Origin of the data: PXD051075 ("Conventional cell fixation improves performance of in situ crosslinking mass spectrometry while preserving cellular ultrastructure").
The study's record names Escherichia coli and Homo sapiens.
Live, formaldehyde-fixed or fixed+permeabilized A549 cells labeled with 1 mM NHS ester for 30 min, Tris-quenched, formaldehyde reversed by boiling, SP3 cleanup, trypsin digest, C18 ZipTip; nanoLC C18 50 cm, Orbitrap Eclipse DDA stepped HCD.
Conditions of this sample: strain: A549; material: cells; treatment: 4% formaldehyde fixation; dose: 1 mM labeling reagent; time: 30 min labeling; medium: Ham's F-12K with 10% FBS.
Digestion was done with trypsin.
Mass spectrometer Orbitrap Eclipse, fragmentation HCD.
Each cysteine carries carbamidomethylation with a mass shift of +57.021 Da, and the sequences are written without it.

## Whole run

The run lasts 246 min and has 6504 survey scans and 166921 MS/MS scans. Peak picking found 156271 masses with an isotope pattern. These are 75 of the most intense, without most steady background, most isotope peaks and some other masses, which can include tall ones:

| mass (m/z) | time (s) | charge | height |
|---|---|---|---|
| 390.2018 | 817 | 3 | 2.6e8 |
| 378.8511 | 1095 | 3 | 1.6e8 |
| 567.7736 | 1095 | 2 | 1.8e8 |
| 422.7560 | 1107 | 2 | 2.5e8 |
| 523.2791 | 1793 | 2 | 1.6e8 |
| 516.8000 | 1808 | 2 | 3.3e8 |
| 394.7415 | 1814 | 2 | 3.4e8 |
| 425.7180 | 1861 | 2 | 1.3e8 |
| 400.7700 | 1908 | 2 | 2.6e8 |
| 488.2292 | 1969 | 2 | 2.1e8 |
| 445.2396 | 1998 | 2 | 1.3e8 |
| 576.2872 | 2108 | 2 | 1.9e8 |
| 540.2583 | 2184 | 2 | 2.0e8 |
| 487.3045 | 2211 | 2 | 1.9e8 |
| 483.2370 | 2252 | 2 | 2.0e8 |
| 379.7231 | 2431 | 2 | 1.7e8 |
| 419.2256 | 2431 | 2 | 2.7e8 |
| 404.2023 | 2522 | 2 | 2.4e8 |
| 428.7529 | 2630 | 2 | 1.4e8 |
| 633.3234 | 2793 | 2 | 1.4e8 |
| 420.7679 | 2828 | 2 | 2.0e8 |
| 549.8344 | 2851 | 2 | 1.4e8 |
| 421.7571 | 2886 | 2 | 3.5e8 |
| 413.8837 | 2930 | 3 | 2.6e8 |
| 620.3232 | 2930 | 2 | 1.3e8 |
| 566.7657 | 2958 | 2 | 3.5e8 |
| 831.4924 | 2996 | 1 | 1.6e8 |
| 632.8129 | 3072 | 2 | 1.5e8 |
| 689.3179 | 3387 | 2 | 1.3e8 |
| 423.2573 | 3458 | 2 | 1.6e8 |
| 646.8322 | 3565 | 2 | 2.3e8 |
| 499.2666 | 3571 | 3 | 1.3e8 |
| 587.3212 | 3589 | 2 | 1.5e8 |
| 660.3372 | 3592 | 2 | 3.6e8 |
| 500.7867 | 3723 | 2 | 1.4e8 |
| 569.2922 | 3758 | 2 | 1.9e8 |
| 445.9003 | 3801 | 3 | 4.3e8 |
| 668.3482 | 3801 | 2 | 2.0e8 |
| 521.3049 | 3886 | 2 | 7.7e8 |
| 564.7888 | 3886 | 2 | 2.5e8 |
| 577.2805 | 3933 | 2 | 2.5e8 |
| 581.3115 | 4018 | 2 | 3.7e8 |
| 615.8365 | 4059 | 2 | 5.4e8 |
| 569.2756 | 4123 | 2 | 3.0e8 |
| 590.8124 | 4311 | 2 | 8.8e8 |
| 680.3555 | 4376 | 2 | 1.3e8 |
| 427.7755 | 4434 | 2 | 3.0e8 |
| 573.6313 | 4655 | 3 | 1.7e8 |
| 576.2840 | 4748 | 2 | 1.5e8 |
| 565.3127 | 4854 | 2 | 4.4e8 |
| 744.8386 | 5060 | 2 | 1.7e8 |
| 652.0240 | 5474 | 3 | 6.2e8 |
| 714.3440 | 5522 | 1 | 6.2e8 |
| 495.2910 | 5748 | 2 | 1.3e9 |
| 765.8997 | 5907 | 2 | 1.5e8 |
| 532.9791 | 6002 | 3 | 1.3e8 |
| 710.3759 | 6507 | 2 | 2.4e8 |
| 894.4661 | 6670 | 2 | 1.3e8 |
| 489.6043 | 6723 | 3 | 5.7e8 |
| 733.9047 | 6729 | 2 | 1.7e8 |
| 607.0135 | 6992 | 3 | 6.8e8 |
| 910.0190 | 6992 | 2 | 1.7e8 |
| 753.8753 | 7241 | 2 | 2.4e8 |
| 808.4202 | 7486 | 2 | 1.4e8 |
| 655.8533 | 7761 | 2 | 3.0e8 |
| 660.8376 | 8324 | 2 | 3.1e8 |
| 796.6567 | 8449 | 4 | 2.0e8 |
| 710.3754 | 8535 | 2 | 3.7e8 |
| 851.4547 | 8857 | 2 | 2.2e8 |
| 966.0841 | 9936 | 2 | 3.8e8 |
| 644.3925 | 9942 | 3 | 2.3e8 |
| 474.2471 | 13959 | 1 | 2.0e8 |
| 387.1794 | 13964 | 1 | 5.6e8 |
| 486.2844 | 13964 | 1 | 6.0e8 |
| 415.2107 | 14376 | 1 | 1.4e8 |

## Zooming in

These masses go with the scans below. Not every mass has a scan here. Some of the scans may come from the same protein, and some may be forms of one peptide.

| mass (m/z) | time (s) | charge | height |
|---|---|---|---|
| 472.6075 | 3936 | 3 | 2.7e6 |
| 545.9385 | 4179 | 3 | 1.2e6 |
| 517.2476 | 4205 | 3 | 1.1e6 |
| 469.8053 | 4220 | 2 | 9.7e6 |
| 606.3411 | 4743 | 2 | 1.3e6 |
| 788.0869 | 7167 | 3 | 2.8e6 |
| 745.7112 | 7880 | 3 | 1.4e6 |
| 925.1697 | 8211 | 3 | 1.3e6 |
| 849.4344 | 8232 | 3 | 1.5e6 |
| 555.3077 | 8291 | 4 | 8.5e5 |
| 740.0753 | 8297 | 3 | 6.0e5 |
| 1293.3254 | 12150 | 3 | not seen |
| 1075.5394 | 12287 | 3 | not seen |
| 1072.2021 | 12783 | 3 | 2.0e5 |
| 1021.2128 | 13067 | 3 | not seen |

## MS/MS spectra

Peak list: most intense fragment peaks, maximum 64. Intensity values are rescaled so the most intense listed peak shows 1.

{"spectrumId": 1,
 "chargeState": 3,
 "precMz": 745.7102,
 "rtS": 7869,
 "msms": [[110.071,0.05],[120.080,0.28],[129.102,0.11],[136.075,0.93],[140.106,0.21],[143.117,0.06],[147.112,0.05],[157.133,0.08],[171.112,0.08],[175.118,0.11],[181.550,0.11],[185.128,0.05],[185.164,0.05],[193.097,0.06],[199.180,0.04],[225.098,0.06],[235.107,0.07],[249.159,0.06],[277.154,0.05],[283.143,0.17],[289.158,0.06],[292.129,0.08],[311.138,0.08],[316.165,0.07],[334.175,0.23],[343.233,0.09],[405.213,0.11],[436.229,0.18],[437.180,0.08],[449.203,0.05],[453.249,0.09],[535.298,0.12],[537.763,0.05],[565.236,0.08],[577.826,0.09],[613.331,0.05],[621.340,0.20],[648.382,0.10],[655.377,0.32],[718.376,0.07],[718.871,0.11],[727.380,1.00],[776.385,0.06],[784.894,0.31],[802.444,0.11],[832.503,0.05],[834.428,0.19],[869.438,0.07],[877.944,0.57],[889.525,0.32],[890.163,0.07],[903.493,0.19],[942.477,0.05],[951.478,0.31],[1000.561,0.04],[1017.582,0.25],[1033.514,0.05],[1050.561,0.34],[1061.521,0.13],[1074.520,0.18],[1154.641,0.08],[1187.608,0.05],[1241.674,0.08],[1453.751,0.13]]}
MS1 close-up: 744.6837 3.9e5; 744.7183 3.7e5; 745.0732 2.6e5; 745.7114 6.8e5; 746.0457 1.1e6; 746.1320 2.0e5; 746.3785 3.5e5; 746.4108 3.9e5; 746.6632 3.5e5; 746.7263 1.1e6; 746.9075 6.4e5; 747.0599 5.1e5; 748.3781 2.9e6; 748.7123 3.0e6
ID: LGYFSVDPDSHQGK[+56.0262]LVFNR
ID confidence: fairly confident, 90%
Annotated peaks: 110.07 imm(H), 120.08 imm(F), 136.08 imm(Y), 143.12 a2, 171.11 b2, 175.12 y1, 225.10 internal SH, 235.11 internal FS, 283.14 internal YF-CO, 289.16 y2, 311.14 internal YF, 316.17 b3-H2O, 334.18 b3, 436.23 y3, 437.18 internal PDSH, 449.20 internal FSVD, 535.30 y4, 565.24 internal PDSHQ, 577.83 y9^2+, 621.34 y10^2+, 648.38 y5, 718.38 y12-H2O^2+, 718.87 y12-NH3^2+, 727.38 y12^2+, 776.39 y13-NH3^2+, 784.89 y13^2+, 832.50 y6, 834.43 y14^2+, 869.44 y15-NH3^2+, 877.94 y15^2+, 889.53 y7, 942.48 y16-H2O^2+, 951.48 y16^2+, 1000.56 y8-NH3, 1017.58 y8, 1061.52 y18^2+, 1154.64 y9, 1241.67 y10, 1453.75 y12

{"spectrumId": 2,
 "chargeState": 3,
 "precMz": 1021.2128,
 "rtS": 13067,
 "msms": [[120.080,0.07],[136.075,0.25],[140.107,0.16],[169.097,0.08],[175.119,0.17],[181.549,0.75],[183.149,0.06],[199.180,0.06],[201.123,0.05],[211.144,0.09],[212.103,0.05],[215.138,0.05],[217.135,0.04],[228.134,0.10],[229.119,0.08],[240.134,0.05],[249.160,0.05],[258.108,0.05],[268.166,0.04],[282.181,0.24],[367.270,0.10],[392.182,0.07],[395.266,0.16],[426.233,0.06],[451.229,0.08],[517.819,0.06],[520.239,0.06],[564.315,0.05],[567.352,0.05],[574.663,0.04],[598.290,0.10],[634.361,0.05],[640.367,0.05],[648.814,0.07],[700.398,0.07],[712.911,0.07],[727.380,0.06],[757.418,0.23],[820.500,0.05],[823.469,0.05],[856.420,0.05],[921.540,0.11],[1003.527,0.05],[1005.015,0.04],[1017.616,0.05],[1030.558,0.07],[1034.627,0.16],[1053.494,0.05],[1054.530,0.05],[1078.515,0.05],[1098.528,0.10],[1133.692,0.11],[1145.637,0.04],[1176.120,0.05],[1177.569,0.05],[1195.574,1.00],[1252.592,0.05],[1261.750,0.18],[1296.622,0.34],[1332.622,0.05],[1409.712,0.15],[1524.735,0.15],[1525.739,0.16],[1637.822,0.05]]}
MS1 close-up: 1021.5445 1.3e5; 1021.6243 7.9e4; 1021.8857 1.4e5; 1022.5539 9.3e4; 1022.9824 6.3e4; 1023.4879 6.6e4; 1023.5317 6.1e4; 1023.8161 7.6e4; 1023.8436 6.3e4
ID: APLIPTLNTIVQYLDLTPNQEYLFER
ID confidence: confident, 99%
Annotated peaks: 120.08 imm(F), 136.08 imm(Y), 169.10 b2, 175.12 y1, 183.15 internal PL-CO, 201.12 internal LD-CO, 211.14 internal PL, 212.10 internal PN, 215.14 internal TL, 228.13 internal LN, 229.12 internal LD, 258.11 internal QE, 282.18 b3, 367.27 a4, 392.18 internal YLD, 395.27 b4, 426.23 internal PTLN, 451.23 y3, 520.24 internal QYLD, 564.32 y4, 598.29 y9^2+, 640.37 internal PTLNTI, 648.81 y10^2+, 727.38 y5, 820.50 b8, 856.42 y6, 921.54 b9, 1034.63 b10, 1098.53 y8, 1133.69 b11, 1177.57 y9-H2O, 1195.57 y9, 1261.75 b12, 1296.62 y10, 1409.71 y11, 1524.74 y12, 1525.74 y12 isotope, 1637.82 y13

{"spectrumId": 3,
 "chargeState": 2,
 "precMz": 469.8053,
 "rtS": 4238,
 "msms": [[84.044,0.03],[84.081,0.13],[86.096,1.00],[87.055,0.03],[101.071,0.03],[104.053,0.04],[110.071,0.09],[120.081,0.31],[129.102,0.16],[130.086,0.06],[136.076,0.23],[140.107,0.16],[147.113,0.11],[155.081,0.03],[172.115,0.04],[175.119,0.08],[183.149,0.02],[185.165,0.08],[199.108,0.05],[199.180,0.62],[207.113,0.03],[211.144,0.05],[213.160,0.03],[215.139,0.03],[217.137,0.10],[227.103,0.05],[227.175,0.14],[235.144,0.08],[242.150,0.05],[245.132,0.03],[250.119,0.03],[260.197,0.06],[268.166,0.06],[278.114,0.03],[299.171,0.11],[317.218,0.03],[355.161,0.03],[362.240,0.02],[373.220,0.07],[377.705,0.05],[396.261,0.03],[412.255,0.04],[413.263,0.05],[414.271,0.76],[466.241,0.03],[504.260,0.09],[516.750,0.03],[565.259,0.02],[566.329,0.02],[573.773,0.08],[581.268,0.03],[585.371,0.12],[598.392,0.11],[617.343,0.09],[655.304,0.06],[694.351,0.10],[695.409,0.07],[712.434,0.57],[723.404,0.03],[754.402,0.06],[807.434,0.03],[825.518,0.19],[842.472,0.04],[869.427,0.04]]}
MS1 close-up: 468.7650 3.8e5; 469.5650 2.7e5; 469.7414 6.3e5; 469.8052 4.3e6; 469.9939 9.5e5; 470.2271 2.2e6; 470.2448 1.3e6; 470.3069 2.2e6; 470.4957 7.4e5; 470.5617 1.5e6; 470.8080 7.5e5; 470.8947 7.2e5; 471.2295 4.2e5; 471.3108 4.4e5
ID: LLNVAPAIK
ID confidence: leaning, 75%
Alternatives: something else - doubtful, 25%
Annotated peaks: 84.08 imm(K-NH3), 86.10 imm(L/I), 87.06 imm(N), 129.10 y1-H2O, 130.09 y1-NH3, 147.11 y1, 199.18 a2, 227.18 b2, 260.20 y2, 268.17 internal VAP, 413.26 y8^2+, 598.39 y6, 695.41 y7-NH3, 712.43 y7, 825.52 y8

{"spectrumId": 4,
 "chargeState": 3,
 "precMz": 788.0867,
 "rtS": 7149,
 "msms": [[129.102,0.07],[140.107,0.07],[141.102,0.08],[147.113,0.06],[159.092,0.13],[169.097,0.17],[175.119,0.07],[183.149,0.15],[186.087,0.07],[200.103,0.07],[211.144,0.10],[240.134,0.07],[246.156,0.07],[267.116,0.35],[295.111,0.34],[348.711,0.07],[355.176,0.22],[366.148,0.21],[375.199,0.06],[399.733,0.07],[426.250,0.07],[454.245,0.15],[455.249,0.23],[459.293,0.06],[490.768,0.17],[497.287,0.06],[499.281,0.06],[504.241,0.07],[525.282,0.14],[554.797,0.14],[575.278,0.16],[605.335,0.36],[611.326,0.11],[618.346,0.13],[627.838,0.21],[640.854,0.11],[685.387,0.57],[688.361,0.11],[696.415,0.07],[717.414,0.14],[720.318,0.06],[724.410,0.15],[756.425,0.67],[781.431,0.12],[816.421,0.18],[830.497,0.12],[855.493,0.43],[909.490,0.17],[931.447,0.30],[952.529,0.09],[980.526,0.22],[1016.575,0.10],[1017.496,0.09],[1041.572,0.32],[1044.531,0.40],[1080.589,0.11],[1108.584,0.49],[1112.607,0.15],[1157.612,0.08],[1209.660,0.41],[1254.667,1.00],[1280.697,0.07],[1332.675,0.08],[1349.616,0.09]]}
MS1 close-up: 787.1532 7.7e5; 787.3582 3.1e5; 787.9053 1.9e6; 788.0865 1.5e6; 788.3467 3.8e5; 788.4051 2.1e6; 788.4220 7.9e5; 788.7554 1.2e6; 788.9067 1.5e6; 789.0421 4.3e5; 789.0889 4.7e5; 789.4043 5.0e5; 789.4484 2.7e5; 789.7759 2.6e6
ID: VGRPSNIGQAQPIIDQLAEEAR
ID confidence: confident, 99%
Annotated peaks: 129.10 a2, 175.12 y1, 183.15 internal PI-CO, 186.09 internal GQ, 200.10 internal QA, 211.14 internal PI, 246.16 y2, 375.20 y3, 455.25 b9^2+, 490.77 b10^2+, 497.29 b5, 504.24 y4, 554.80 b11^2+, 575.28 y5, 611.33 b6, 627.84 y11^2+, 688.36 y6, 696.42 a7, 724.41 b7, 781.43 b8, 816.42 y7, 909.49 b9, 931.45 y8, 952.53 a10, 980.53 b10, 1044.53 y9, 1080.59 a11, 1108.58 b11, 1157.61 y10, 1254.67 y11
Likely co-fragmented peptide: MYAPAWVAPEALQK (2+), giving 147.11 y1, 295.11 b2, 366.15 b3, 459.29 y4, 685.39 y6, 720.32 b6, 756.43 y7, 855.49 y8, 1041.57 y9, 1112.61 y10, 1209.66 y11, 1280.70 y12

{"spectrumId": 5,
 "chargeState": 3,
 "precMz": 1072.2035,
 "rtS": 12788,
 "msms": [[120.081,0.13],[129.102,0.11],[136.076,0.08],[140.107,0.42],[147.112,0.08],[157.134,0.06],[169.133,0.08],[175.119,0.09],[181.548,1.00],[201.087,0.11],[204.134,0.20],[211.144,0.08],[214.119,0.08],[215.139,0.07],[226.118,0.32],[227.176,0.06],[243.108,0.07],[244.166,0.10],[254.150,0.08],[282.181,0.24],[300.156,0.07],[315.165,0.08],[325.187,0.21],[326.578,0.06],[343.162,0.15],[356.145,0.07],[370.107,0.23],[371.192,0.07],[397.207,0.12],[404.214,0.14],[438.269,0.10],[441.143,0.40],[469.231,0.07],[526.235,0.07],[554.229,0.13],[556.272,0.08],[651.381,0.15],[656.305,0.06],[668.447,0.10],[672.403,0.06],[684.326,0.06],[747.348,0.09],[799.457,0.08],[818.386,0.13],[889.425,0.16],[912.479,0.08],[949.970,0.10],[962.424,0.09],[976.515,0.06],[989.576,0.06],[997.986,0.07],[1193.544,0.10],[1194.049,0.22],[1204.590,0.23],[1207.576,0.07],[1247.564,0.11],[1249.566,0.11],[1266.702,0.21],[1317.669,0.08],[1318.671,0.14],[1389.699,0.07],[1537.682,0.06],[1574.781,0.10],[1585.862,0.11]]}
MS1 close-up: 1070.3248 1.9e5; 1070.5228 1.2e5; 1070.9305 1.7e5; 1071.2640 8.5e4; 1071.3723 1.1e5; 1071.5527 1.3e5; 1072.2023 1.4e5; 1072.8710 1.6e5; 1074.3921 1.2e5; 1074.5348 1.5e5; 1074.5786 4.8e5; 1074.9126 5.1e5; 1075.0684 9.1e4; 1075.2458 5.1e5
ID: AAAEVNQDYGLDPK[+56.0262]IANAIMK[+56.0262]AADEVAEGK
ID confidence: tentative, 40%
Alternatives: something else - tentative, 60%
Annotated peaks: 129.10 y1-H2O, 136.08 imm(Y), 147.11 y1, 204.13 y2, 214.12 b3, 300.16 internal AEV, 315.17 y3-H2O, 343.16 b4, 371.19 internal AAEV, 397.21 internal DPK[+56.0262], 404.21 y4, 556.27 b6, 651.38 internal PK[+56.0262]IANA, 684.33 b7, 747.35 y7, 818.39 y8, 889.43 y9, 962.42 b9, 1204.59 y11, 1247.56 b12, 1317.67 y12

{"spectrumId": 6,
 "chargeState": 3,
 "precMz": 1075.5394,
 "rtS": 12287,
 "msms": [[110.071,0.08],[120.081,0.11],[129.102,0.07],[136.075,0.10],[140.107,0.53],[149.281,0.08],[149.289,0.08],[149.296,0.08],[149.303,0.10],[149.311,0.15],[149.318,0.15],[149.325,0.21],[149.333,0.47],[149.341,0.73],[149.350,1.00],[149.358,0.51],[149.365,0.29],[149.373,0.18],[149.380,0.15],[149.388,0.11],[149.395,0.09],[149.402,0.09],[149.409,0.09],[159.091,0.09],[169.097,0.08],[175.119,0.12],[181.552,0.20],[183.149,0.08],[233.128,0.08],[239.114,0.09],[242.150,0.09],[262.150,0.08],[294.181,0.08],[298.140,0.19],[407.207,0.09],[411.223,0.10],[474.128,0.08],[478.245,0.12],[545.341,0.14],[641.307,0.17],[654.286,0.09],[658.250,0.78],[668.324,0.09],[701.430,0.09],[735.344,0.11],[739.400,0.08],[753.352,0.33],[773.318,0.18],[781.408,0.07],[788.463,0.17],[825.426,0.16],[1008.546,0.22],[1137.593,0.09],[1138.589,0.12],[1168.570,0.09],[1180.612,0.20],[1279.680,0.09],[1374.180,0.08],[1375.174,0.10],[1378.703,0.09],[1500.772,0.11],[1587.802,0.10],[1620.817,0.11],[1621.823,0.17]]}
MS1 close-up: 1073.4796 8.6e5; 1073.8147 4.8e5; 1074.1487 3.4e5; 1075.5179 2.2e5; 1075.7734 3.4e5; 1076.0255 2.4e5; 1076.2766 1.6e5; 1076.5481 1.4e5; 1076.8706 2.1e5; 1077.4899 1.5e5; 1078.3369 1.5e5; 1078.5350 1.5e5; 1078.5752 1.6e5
ID: THTQDAVPLTLGQEFSGYVQQVK[+56.0262]YAMTR
ID confidence: tentative, 40%
Alternatives: something else - tentative, 60%
Annotated peaks: 110.07 imm(H), 120.08 imm(F), 136.08 imm(Y), 175.12 y1, 239.11 b2, 407.21 y3, 478.25 y4, 641.31 y5, 654.29 b6, 735.34 b7-H2O, 753.35 b7, 825.43 y6, 1180.61 y9, 1279.68 y10, 1374.18 b24^2+

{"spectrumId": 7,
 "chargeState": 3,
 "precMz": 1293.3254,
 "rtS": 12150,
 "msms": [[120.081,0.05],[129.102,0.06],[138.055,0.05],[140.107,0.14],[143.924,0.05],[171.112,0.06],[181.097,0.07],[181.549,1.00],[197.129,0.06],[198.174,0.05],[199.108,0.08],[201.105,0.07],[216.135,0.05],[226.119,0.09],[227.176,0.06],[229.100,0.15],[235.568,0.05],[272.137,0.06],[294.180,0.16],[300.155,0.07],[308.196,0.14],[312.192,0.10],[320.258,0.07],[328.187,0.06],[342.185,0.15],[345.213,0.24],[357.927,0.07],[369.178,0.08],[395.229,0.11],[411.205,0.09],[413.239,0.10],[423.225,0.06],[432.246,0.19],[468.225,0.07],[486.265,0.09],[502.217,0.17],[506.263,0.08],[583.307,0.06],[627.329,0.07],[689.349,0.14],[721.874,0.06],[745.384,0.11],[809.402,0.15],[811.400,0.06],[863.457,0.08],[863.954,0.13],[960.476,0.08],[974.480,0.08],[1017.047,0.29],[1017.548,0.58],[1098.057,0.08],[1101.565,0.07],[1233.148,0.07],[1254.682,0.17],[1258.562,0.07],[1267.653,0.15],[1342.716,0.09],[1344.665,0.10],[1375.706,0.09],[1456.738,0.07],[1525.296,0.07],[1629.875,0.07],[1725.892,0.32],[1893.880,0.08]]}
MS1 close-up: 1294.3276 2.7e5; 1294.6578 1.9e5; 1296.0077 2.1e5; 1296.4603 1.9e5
ID: AAEPTLTFEAVDVPMLCPPLPWTSPHSGAFLLSPTK
ID confidence: fairly confident, 90%
Annotated peaks: 120.08 imm(F), 129.10 y1-H2O, 294.18 internal PTL-H2O, 300.16 internal EAV, 308.20 internal PPL, 312.19 internal PTL, 328.19 y3-NH3, 342.19 internal PML, 345.21 y3, 369.18 b4, 413.24 internal PTLT, 432.25 y4, 468.23 internal LCPP, 502.22 internal PMLC, 583.31 b6, 689.35 internal PTLTFE, 863.46 y16^2+, 863.95 y16^2+ isotope, 960.48 b9, 1017.05 y19^2+, 1017.55 y19^2+ isotope, 1254.68 y12, 1267.65 y23^2+, 1344.67 b13, 1725.89 y16

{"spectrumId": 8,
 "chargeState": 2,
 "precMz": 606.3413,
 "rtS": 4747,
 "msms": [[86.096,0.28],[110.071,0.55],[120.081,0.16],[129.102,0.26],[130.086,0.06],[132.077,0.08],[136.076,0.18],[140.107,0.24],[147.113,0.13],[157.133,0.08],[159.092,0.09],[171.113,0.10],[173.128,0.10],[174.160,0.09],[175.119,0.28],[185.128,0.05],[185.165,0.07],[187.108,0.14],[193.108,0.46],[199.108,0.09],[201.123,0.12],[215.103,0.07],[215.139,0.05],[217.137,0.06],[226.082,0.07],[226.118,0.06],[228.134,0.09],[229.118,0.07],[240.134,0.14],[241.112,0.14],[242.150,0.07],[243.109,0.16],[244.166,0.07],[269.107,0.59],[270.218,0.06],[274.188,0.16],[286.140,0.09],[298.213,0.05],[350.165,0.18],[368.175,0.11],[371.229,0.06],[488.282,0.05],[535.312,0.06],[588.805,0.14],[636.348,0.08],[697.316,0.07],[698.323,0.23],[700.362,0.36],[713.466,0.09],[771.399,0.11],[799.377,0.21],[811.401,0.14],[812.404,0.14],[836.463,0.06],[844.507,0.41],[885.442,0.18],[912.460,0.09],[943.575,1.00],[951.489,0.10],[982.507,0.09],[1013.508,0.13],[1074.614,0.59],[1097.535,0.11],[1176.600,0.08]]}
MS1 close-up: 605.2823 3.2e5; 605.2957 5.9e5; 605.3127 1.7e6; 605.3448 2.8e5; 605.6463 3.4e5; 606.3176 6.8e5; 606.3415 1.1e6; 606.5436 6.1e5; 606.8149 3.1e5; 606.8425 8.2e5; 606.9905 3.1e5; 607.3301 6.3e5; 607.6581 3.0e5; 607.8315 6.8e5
ID: HMVMQK[+56.0262]LLR
ID confidence: fairly confident, 90%
Annotated peaks: 86.10 imm(L/I), 110.07 imm(H), 175.12 y1, 241.11 a2, 269.11 b2, 270.22 internal K[+56.0262]L-CO, 298.21 internal K[+56.0262]L, 350.17 b3-H2O, 368.18 b3, 713.47 y5, 811.40 b6, 812.40 b6 isotope, 844.51 y6, 943.58 y7, 1074.61 y8

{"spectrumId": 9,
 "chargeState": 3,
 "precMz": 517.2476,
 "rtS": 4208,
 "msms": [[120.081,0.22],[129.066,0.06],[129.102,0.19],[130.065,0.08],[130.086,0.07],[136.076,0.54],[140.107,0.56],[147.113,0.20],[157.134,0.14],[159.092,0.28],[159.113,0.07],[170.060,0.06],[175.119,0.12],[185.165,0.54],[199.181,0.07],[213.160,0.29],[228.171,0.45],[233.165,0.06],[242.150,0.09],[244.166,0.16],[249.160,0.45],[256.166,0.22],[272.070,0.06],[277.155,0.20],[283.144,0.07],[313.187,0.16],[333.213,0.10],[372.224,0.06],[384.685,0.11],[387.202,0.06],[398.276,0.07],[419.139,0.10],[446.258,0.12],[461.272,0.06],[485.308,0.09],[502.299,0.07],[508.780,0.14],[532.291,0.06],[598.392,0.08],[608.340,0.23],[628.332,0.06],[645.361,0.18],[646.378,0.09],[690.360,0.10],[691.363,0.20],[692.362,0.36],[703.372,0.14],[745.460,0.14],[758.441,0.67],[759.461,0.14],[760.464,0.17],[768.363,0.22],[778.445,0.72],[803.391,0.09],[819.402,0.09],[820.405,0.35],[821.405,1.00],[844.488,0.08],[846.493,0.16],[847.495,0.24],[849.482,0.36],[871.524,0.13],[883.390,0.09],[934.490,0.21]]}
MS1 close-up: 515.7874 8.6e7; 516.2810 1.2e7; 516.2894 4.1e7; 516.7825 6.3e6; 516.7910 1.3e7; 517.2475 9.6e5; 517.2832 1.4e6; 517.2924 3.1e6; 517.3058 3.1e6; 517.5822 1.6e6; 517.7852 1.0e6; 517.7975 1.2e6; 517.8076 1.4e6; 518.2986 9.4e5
Compared with scan 1, the neutral mass is about 685.39 Da lighter. Moved by the same mass, divided by the ion's charge: that scan's y6 to 147.11 (y1 here), y12 to 768.36 (y7 here), y12^2+ to 384.69 (y7^2+ here).
ID: LGYFSVDPDSHQGK
ID confidence: tentative, 60%
Alternatives: something else - tentative, 40%
Annotated peaks: 120.08 imm(F), 129.10 y1-H2O, 130.09 y1-NH3, 136.08 imm(Y), 147.11 y1, 384.69 y7^2+, 768.36 y7, 883.39 y8

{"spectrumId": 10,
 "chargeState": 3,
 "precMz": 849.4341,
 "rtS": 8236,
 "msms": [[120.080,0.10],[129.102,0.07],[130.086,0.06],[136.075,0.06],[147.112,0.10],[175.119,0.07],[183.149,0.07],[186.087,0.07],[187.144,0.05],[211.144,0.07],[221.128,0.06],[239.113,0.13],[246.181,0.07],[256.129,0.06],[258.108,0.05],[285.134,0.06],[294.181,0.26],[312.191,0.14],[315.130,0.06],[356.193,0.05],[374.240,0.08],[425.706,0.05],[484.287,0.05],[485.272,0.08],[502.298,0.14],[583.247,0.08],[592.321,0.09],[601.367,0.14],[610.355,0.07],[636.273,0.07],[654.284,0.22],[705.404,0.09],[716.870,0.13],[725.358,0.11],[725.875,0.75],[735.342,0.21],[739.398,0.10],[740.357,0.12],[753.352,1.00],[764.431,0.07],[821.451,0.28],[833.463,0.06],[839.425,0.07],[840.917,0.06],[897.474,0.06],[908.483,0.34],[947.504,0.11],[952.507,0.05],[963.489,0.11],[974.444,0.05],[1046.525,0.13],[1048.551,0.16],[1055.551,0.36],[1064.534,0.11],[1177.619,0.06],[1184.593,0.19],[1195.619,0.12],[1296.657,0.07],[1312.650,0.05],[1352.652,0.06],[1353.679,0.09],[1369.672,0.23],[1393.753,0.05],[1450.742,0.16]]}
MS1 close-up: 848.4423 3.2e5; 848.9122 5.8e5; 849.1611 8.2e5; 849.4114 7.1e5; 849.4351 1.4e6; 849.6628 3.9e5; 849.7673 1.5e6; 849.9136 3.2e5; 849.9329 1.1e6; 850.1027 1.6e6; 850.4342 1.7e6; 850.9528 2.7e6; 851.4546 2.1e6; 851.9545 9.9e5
ID: THTQDAVPLTLGQEFSGYVQQVK
ID confidence: confident, 99%
Annotated peaks: 120.08 imm(F), 129.10 y1-H2O, 130.09 y1-NH3, 136.08 imm(Y), 147.11 y1, 183.15 internal PL-CO, 186.09 internal GQ, 211.14 internal PL, 239.11 b2, 246.18 y2, 258.11 internal QE, 294.18 internal PLT-H2O, 312.19 internal PLT, 315.13 internal QDA, 356.19 internal VQQ, 374.24 y3, 425.71 b8^2+, 484.29 y4-H2O, 485.27 y4-NH3, 502.30 y4, 583.25 b5, 601.37 y5, 610.36 internal PLTLGQ, 636.27 b6-H2O, 654.28 b6, 725.36 a7, 735.34 b7-H2O, 753.35 b7, 764.43 y6, 821.45 y7, 897.47 y16^2+, 908.48 y8, 963.49 b9, 1046.53 b10-H2O, 1055.55 y9, 1064.53 b10, 1177.62 b11, 1184.59 y10, 1312.65 y11, 1352.65 y12-NH3, 1369.67 y12

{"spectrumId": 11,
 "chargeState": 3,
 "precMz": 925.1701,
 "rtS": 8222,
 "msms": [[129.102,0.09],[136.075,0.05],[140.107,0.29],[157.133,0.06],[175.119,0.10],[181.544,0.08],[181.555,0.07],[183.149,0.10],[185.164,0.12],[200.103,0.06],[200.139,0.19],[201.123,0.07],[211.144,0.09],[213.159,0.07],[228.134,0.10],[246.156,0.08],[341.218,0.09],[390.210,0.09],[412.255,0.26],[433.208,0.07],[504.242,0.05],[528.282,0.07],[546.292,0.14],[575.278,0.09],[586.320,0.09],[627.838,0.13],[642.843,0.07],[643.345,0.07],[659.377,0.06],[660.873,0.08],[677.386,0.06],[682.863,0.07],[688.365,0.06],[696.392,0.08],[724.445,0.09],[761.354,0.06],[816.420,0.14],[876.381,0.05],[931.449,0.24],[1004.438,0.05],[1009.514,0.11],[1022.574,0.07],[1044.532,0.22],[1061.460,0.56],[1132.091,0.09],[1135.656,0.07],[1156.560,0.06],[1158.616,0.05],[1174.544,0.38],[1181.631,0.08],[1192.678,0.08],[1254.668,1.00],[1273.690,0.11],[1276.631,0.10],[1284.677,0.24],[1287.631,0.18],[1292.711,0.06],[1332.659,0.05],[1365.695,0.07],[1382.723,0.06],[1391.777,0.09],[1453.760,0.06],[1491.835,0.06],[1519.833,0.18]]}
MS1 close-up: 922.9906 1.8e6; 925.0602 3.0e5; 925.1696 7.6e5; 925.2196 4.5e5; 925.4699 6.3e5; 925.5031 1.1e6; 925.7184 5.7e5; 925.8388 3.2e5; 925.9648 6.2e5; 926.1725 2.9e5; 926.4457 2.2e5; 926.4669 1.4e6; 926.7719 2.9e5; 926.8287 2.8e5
Relative to scan 4, the neutral mass is about 411.25 Da heavier. Shared peaks include scan 4's y4, y5, y6, y7, y8, y9, y11 and y11^2+. Shifted by that mass, divided by the ion's charge: that scan's b6 to 1022.57 (b9 here), b7 to 1135.66 (b10 here), b8 to 1192.68 (b11 here), b9^2+ to 660.87 (b12^2+ here), b10 to 1391.78 (b13 here).
ID: NIK[+56.0262]VGRPSNIGQAQPIIDQLAEEAR
ID confidence: fairly confident, 90%
Annotated peaks: 175.12 y1, 183.15 internal PI-CO, 200.10 internal QA, 200.14 a2, 211.14 internal PI, 228.13 b2, 246.16 y2, 341.22 internal K[+56.0262]VG, 412.26 b3, 504.24 y4, 575.28 y5, 627.84 y11^2+, 660.87 b12^2+, 682.86 y12-H2O^2+, 688.37 y6, 696.39 b13^2+, 724.45 b6, 816.42 y7, 931.45 y8, 1022.57 b9, 1044.53 y9, 1132.09 y21^2+, 1135.66 b10, 1181.63 y22^2+, 1192.68 b11, 1254.67 y11, 1273.69 y23^2+, 1365.70 y12-NH3, 1382.72 y12, 1391.78 b13, 1453.76 y13, 1491.84 a14, 1519.83 b14

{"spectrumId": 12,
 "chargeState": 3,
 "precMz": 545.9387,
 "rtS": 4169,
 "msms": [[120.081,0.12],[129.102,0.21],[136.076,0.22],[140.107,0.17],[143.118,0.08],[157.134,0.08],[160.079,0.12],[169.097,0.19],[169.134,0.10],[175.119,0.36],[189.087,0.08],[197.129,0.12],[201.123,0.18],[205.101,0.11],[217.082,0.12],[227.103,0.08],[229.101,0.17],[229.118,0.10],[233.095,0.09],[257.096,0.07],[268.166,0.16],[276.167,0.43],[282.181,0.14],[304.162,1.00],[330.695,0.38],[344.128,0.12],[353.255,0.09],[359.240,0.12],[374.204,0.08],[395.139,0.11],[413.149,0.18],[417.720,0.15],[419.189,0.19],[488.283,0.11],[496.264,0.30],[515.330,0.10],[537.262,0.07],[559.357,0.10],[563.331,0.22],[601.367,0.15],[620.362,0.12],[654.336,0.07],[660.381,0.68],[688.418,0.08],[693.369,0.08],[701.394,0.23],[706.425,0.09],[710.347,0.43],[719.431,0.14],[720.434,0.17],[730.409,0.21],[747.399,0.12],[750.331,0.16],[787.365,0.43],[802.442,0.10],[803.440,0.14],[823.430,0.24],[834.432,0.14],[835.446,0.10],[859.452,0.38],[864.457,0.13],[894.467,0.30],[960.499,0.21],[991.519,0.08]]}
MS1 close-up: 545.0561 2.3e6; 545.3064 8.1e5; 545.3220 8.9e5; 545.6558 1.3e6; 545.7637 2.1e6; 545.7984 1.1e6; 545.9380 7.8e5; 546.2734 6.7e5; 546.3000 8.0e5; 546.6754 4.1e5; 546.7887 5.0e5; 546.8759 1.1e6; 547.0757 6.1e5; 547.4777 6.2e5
ID: TDFKEEPEPGFK[+56.0262]R
ID confidence: fairly confident, 90%
Annotated peaks: 120.08 imm(F), 175.12 y1, 189.09 a2, 217.08 b2, 330.70 y5^2+, 359.24 y2, 563.33 y4, 660.38 y5, 750.33 b6

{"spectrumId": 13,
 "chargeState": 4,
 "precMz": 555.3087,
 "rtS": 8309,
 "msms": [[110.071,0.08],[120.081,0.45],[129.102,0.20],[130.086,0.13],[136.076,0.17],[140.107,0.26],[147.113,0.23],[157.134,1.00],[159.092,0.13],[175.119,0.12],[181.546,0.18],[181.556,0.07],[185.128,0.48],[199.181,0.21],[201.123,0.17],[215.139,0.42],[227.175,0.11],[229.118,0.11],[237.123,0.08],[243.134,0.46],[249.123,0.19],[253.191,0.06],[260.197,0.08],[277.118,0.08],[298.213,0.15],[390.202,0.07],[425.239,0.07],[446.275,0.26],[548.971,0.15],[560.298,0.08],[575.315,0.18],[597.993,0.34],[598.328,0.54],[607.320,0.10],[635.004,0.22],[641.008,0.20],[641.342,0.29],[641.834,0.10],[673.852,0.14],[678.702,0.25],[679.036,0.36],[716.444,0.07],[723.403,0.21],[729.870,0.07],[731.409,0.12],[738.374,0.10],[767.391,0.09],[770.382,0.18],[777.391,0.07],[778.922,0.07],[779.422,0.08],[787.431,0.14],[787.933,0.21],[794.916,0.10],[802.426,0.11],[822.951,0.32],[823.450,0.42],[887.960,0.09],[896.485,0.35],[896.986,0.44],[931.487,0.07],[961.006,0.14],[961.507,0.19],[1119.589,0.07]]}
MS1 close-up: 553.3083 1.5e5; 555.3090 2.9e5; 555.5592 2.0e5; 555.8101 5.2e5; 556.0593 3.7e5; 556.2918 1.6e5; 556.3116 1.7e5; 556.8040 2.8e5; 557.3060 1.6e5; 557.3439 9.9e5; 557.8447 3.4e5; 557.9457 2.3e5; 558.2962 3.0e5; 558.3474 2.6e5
ID: ALLEFAQGRPLGPHGLDWLK
ID confidence: confident, 98%
Annotated peaks: 110.07 imm(H), 120.08 imm(F), 129.10 y1-H2O, 130.09 y1-NH3, 147.11 y1, 157.13 a2, 159.09 imm(W), 185.13 b2, 199.18 internal LL-CO, 201.12 internal LD-CO, 215.14 internal LE-CO, 227.18 internal LL, 229.12 internal LD, 243.13 internal LE, 249.12 internal EF-CO, 260.20 y2, 277.12 internal EF, 298.21 b3, 390.20 internal LEF, 446.28 y3, 548.97 y15^3+, 597.99 y16^3+, 598.33 y16^3+ isotope, 641.01 y17^3+, 641.34 y17^3+ isotope, 678.70 y18^3+, 679.04 y18^3+ isotope, 723.40 y13^2+, 731.41 y6, 778.92 y14-NH3^2+, 779.42 y14-NH3^2+ isotope, 787.43 y14^2+, 787.93 y14^2+ isotope, 822.95 y15^2+, 823.45 y15^2+ isotope, 896.49 y16^2+, 896.99 y16^2+ isotope, 961.01 y17^2+, 961.51 y17^2+ isotope

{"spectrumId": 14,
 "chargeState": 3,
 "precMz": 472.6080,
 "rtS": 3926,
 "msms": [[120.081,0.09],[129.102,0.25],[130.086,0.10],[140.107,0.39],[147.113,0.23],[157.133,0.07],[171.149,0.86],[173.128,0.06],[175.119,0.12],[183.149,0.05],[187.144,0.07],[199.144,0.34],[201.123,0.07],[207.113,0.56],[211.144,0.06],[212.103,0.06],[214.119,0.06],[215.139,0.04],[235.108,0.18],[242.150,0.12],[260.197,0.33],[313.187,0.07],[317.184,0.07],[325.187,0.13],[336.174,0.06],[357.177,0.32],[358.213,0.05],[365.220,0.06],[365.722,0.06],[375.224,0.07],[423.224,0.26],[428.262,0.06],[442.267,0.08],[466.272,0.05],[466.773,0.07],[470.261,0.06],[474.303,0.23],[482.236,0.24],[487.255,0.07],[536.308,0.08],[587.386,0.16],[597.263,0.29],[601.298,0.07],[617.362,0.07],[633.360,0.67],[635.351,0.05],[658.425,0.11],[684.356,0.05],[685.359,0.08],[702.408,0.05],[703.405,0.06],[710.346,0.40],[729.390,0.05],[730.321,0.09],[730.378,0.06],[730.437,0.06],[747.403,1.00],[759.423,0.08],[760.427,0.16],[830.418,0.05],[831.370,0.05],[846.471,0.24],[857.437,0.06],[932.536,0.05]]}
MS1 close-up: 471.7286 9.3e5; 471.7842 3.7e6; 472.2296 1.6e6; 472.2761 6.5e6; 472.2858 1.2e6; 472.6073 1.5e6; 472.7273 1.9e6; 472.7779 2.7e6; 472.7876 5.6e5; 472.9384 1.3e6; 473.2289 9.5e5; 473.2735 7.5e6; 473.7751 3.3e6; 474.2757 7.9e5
ID: AVLKWADGK[+56.0262]MIK
ID confidence: tentative, 40%
Alternatives: something else - tentative, 60%
Annotated peaks: 129.10 y1-H2O, 130.09 y1-NH3, 147.11 y1, 260.20 y2, 635.35 b11^2+, 729.39 y6-H2O, 730.38 y6-NH3, 747.40 y6

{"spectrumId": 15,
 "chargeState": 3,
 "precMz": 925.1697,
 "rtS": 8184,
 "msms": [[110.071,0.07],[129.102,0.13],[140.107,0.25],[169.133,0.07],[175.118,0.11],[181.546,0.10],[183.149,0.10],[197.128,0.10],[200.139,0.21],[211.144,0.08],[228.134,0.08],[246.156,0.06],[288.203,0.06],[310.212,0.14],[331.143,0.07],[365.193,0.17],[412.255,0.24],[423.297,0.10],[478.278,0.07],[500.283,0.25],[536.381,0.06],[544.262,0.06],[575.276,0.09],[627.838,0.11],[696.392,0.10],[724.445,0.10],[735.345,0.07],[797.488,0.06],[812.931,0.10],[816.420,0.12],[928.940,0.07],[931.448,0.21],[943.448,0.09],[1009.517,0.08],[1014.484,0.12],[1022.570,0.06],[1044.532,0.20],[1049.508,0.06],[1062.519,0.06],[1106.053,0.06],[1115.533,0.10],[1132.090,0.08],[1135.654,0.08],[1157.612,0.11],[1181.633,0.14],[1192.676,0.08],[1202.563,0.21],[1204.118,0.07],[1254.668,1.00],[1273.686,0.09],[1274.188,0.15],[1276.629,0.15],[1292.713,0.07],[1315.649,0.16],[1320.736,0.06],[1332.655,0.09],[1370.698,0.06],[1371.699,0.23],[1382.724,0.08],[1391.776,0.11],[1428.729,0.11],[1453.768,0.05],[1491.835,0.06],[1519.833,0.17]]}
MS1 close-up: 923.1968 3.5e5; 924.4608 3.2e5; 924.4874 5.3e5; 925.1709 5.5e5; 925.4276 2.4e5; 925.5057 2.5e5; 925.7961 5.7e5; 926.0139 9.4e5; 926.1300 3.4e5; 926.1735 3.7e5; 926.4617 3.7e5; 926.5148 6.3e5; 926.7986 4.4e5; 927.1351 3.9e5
The same precursor as scan 11. The peaks in common include that scan's y9, y11, y11^2+, y12, y13, y21^2+, y22^2+ and y23^2+.
ID: NIK[+56.0262]VGRPSNIGQAQPIIDQLAEEAR
ID confidence: fairly confident, 90%
Annotated peaks: 175.12 y1, 183.15 internal PI-CO, 200.14 a2, 211.14 internal PI, 228.13 b2, 246.16 y2, 412.26 b3, 575.28 y5, 627.84 y11^2+, 696.39 b13^2+, 724.45 b6, 816.42 y7, 931.45 y8, 1022.57 b9, 1044.53 y9, 1132.09 y21^2+, 1135.65 b10, 1157.61 y10, 1181.63 y22^2+, 1192.68 b11, 1254.67 y11, 1273.69 y23^2+, 1274.19 y23^2+ isotope, 1320.74 b12, 1382.72 y12, 1391.78 b13, 1453.77 y13, 1491.84 a14, 1519.83 b14

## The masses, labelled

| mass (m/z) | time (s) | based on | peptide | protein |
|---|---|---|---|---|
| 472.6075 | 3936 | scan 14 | AVLKWADGK[+56.0262]MIK (only a guess) | QARS1, if the peptide is right |
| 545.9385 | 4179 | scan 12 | TDFKEEPEPGFK[+56.0262]R | QARS1 |
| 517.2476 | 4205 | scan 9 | LGYFSVDPDSHQGK (uncertain) | QARS1, if the peptide is right |
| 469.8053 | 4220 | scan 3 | LLNVAPAIK (uncertain) | - |
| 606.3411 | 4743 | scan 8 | HMVMQK[+56.0262]LLR | PUF60 |
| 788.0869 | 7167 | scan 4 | VGRPSNIGQAQPIIDQLAEEAR | PUF60 |
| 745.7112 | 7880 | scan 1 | LGYFSVDPDSHQGK[+56.0262]LVFNR | QARS1 |
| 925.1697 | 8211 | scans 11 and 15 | NIK[+56.0262]VGRPSNIGQAQPIIDQLAEEAR | PUF60 |
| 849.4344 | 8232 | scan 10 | THTQDAVPLTLGQEFSGYVQQVK | FH |
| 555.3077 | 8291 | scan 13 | ALLEFAQGRPLGPHGLDWLK | POLRMT |
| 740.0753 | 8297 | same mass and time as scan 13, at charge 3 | ALLEFAQGRPLGPHGLDWLK | POLRMT |
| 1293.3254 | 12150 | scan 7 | AAEPTLTFEAVDVPMLCPPLPWTSPHSGAFLLSPTK | POLRMT |
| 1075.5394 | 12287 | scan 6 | THTQDAVPLTLGQEFSGYVQQVK[+56.0262]YAMTR (only a guess) | FH, if the peptide is right |
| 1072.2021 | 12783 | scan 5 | AAAEVNQDYGLDPK[+56.0262]IANAIMK[+56.0262]AADEVAEGK (only a guess) | FH, if the peptide is right |
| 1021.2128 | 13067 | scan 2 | APLIPTLNTIVQYLDLTPNQEYLFER | TMEM209 |

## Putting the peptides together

- Scans 1 and 12: 2 peptides of Glutamine--tRNA ligase (QARS1, P47897). These scans cover residues 617-629 and 746-764 of its 775 residues. Scans 9 and 14 may belong here too.
- Scans 4, 8, 11 and 15: 3 peptides of Poly(U)-binding-splicing factor PUF60 (PUF60, Q9UHX1). These scans cover residues 199-223 and 449-457 of its 559 residues.
- Scans 7 and 13: 2 peptides of DNA-directed RNA polymerase, mitochondrial (POLRMT, O00411). These scans cover residues 634-669 and 823-842 of its 1230 residues.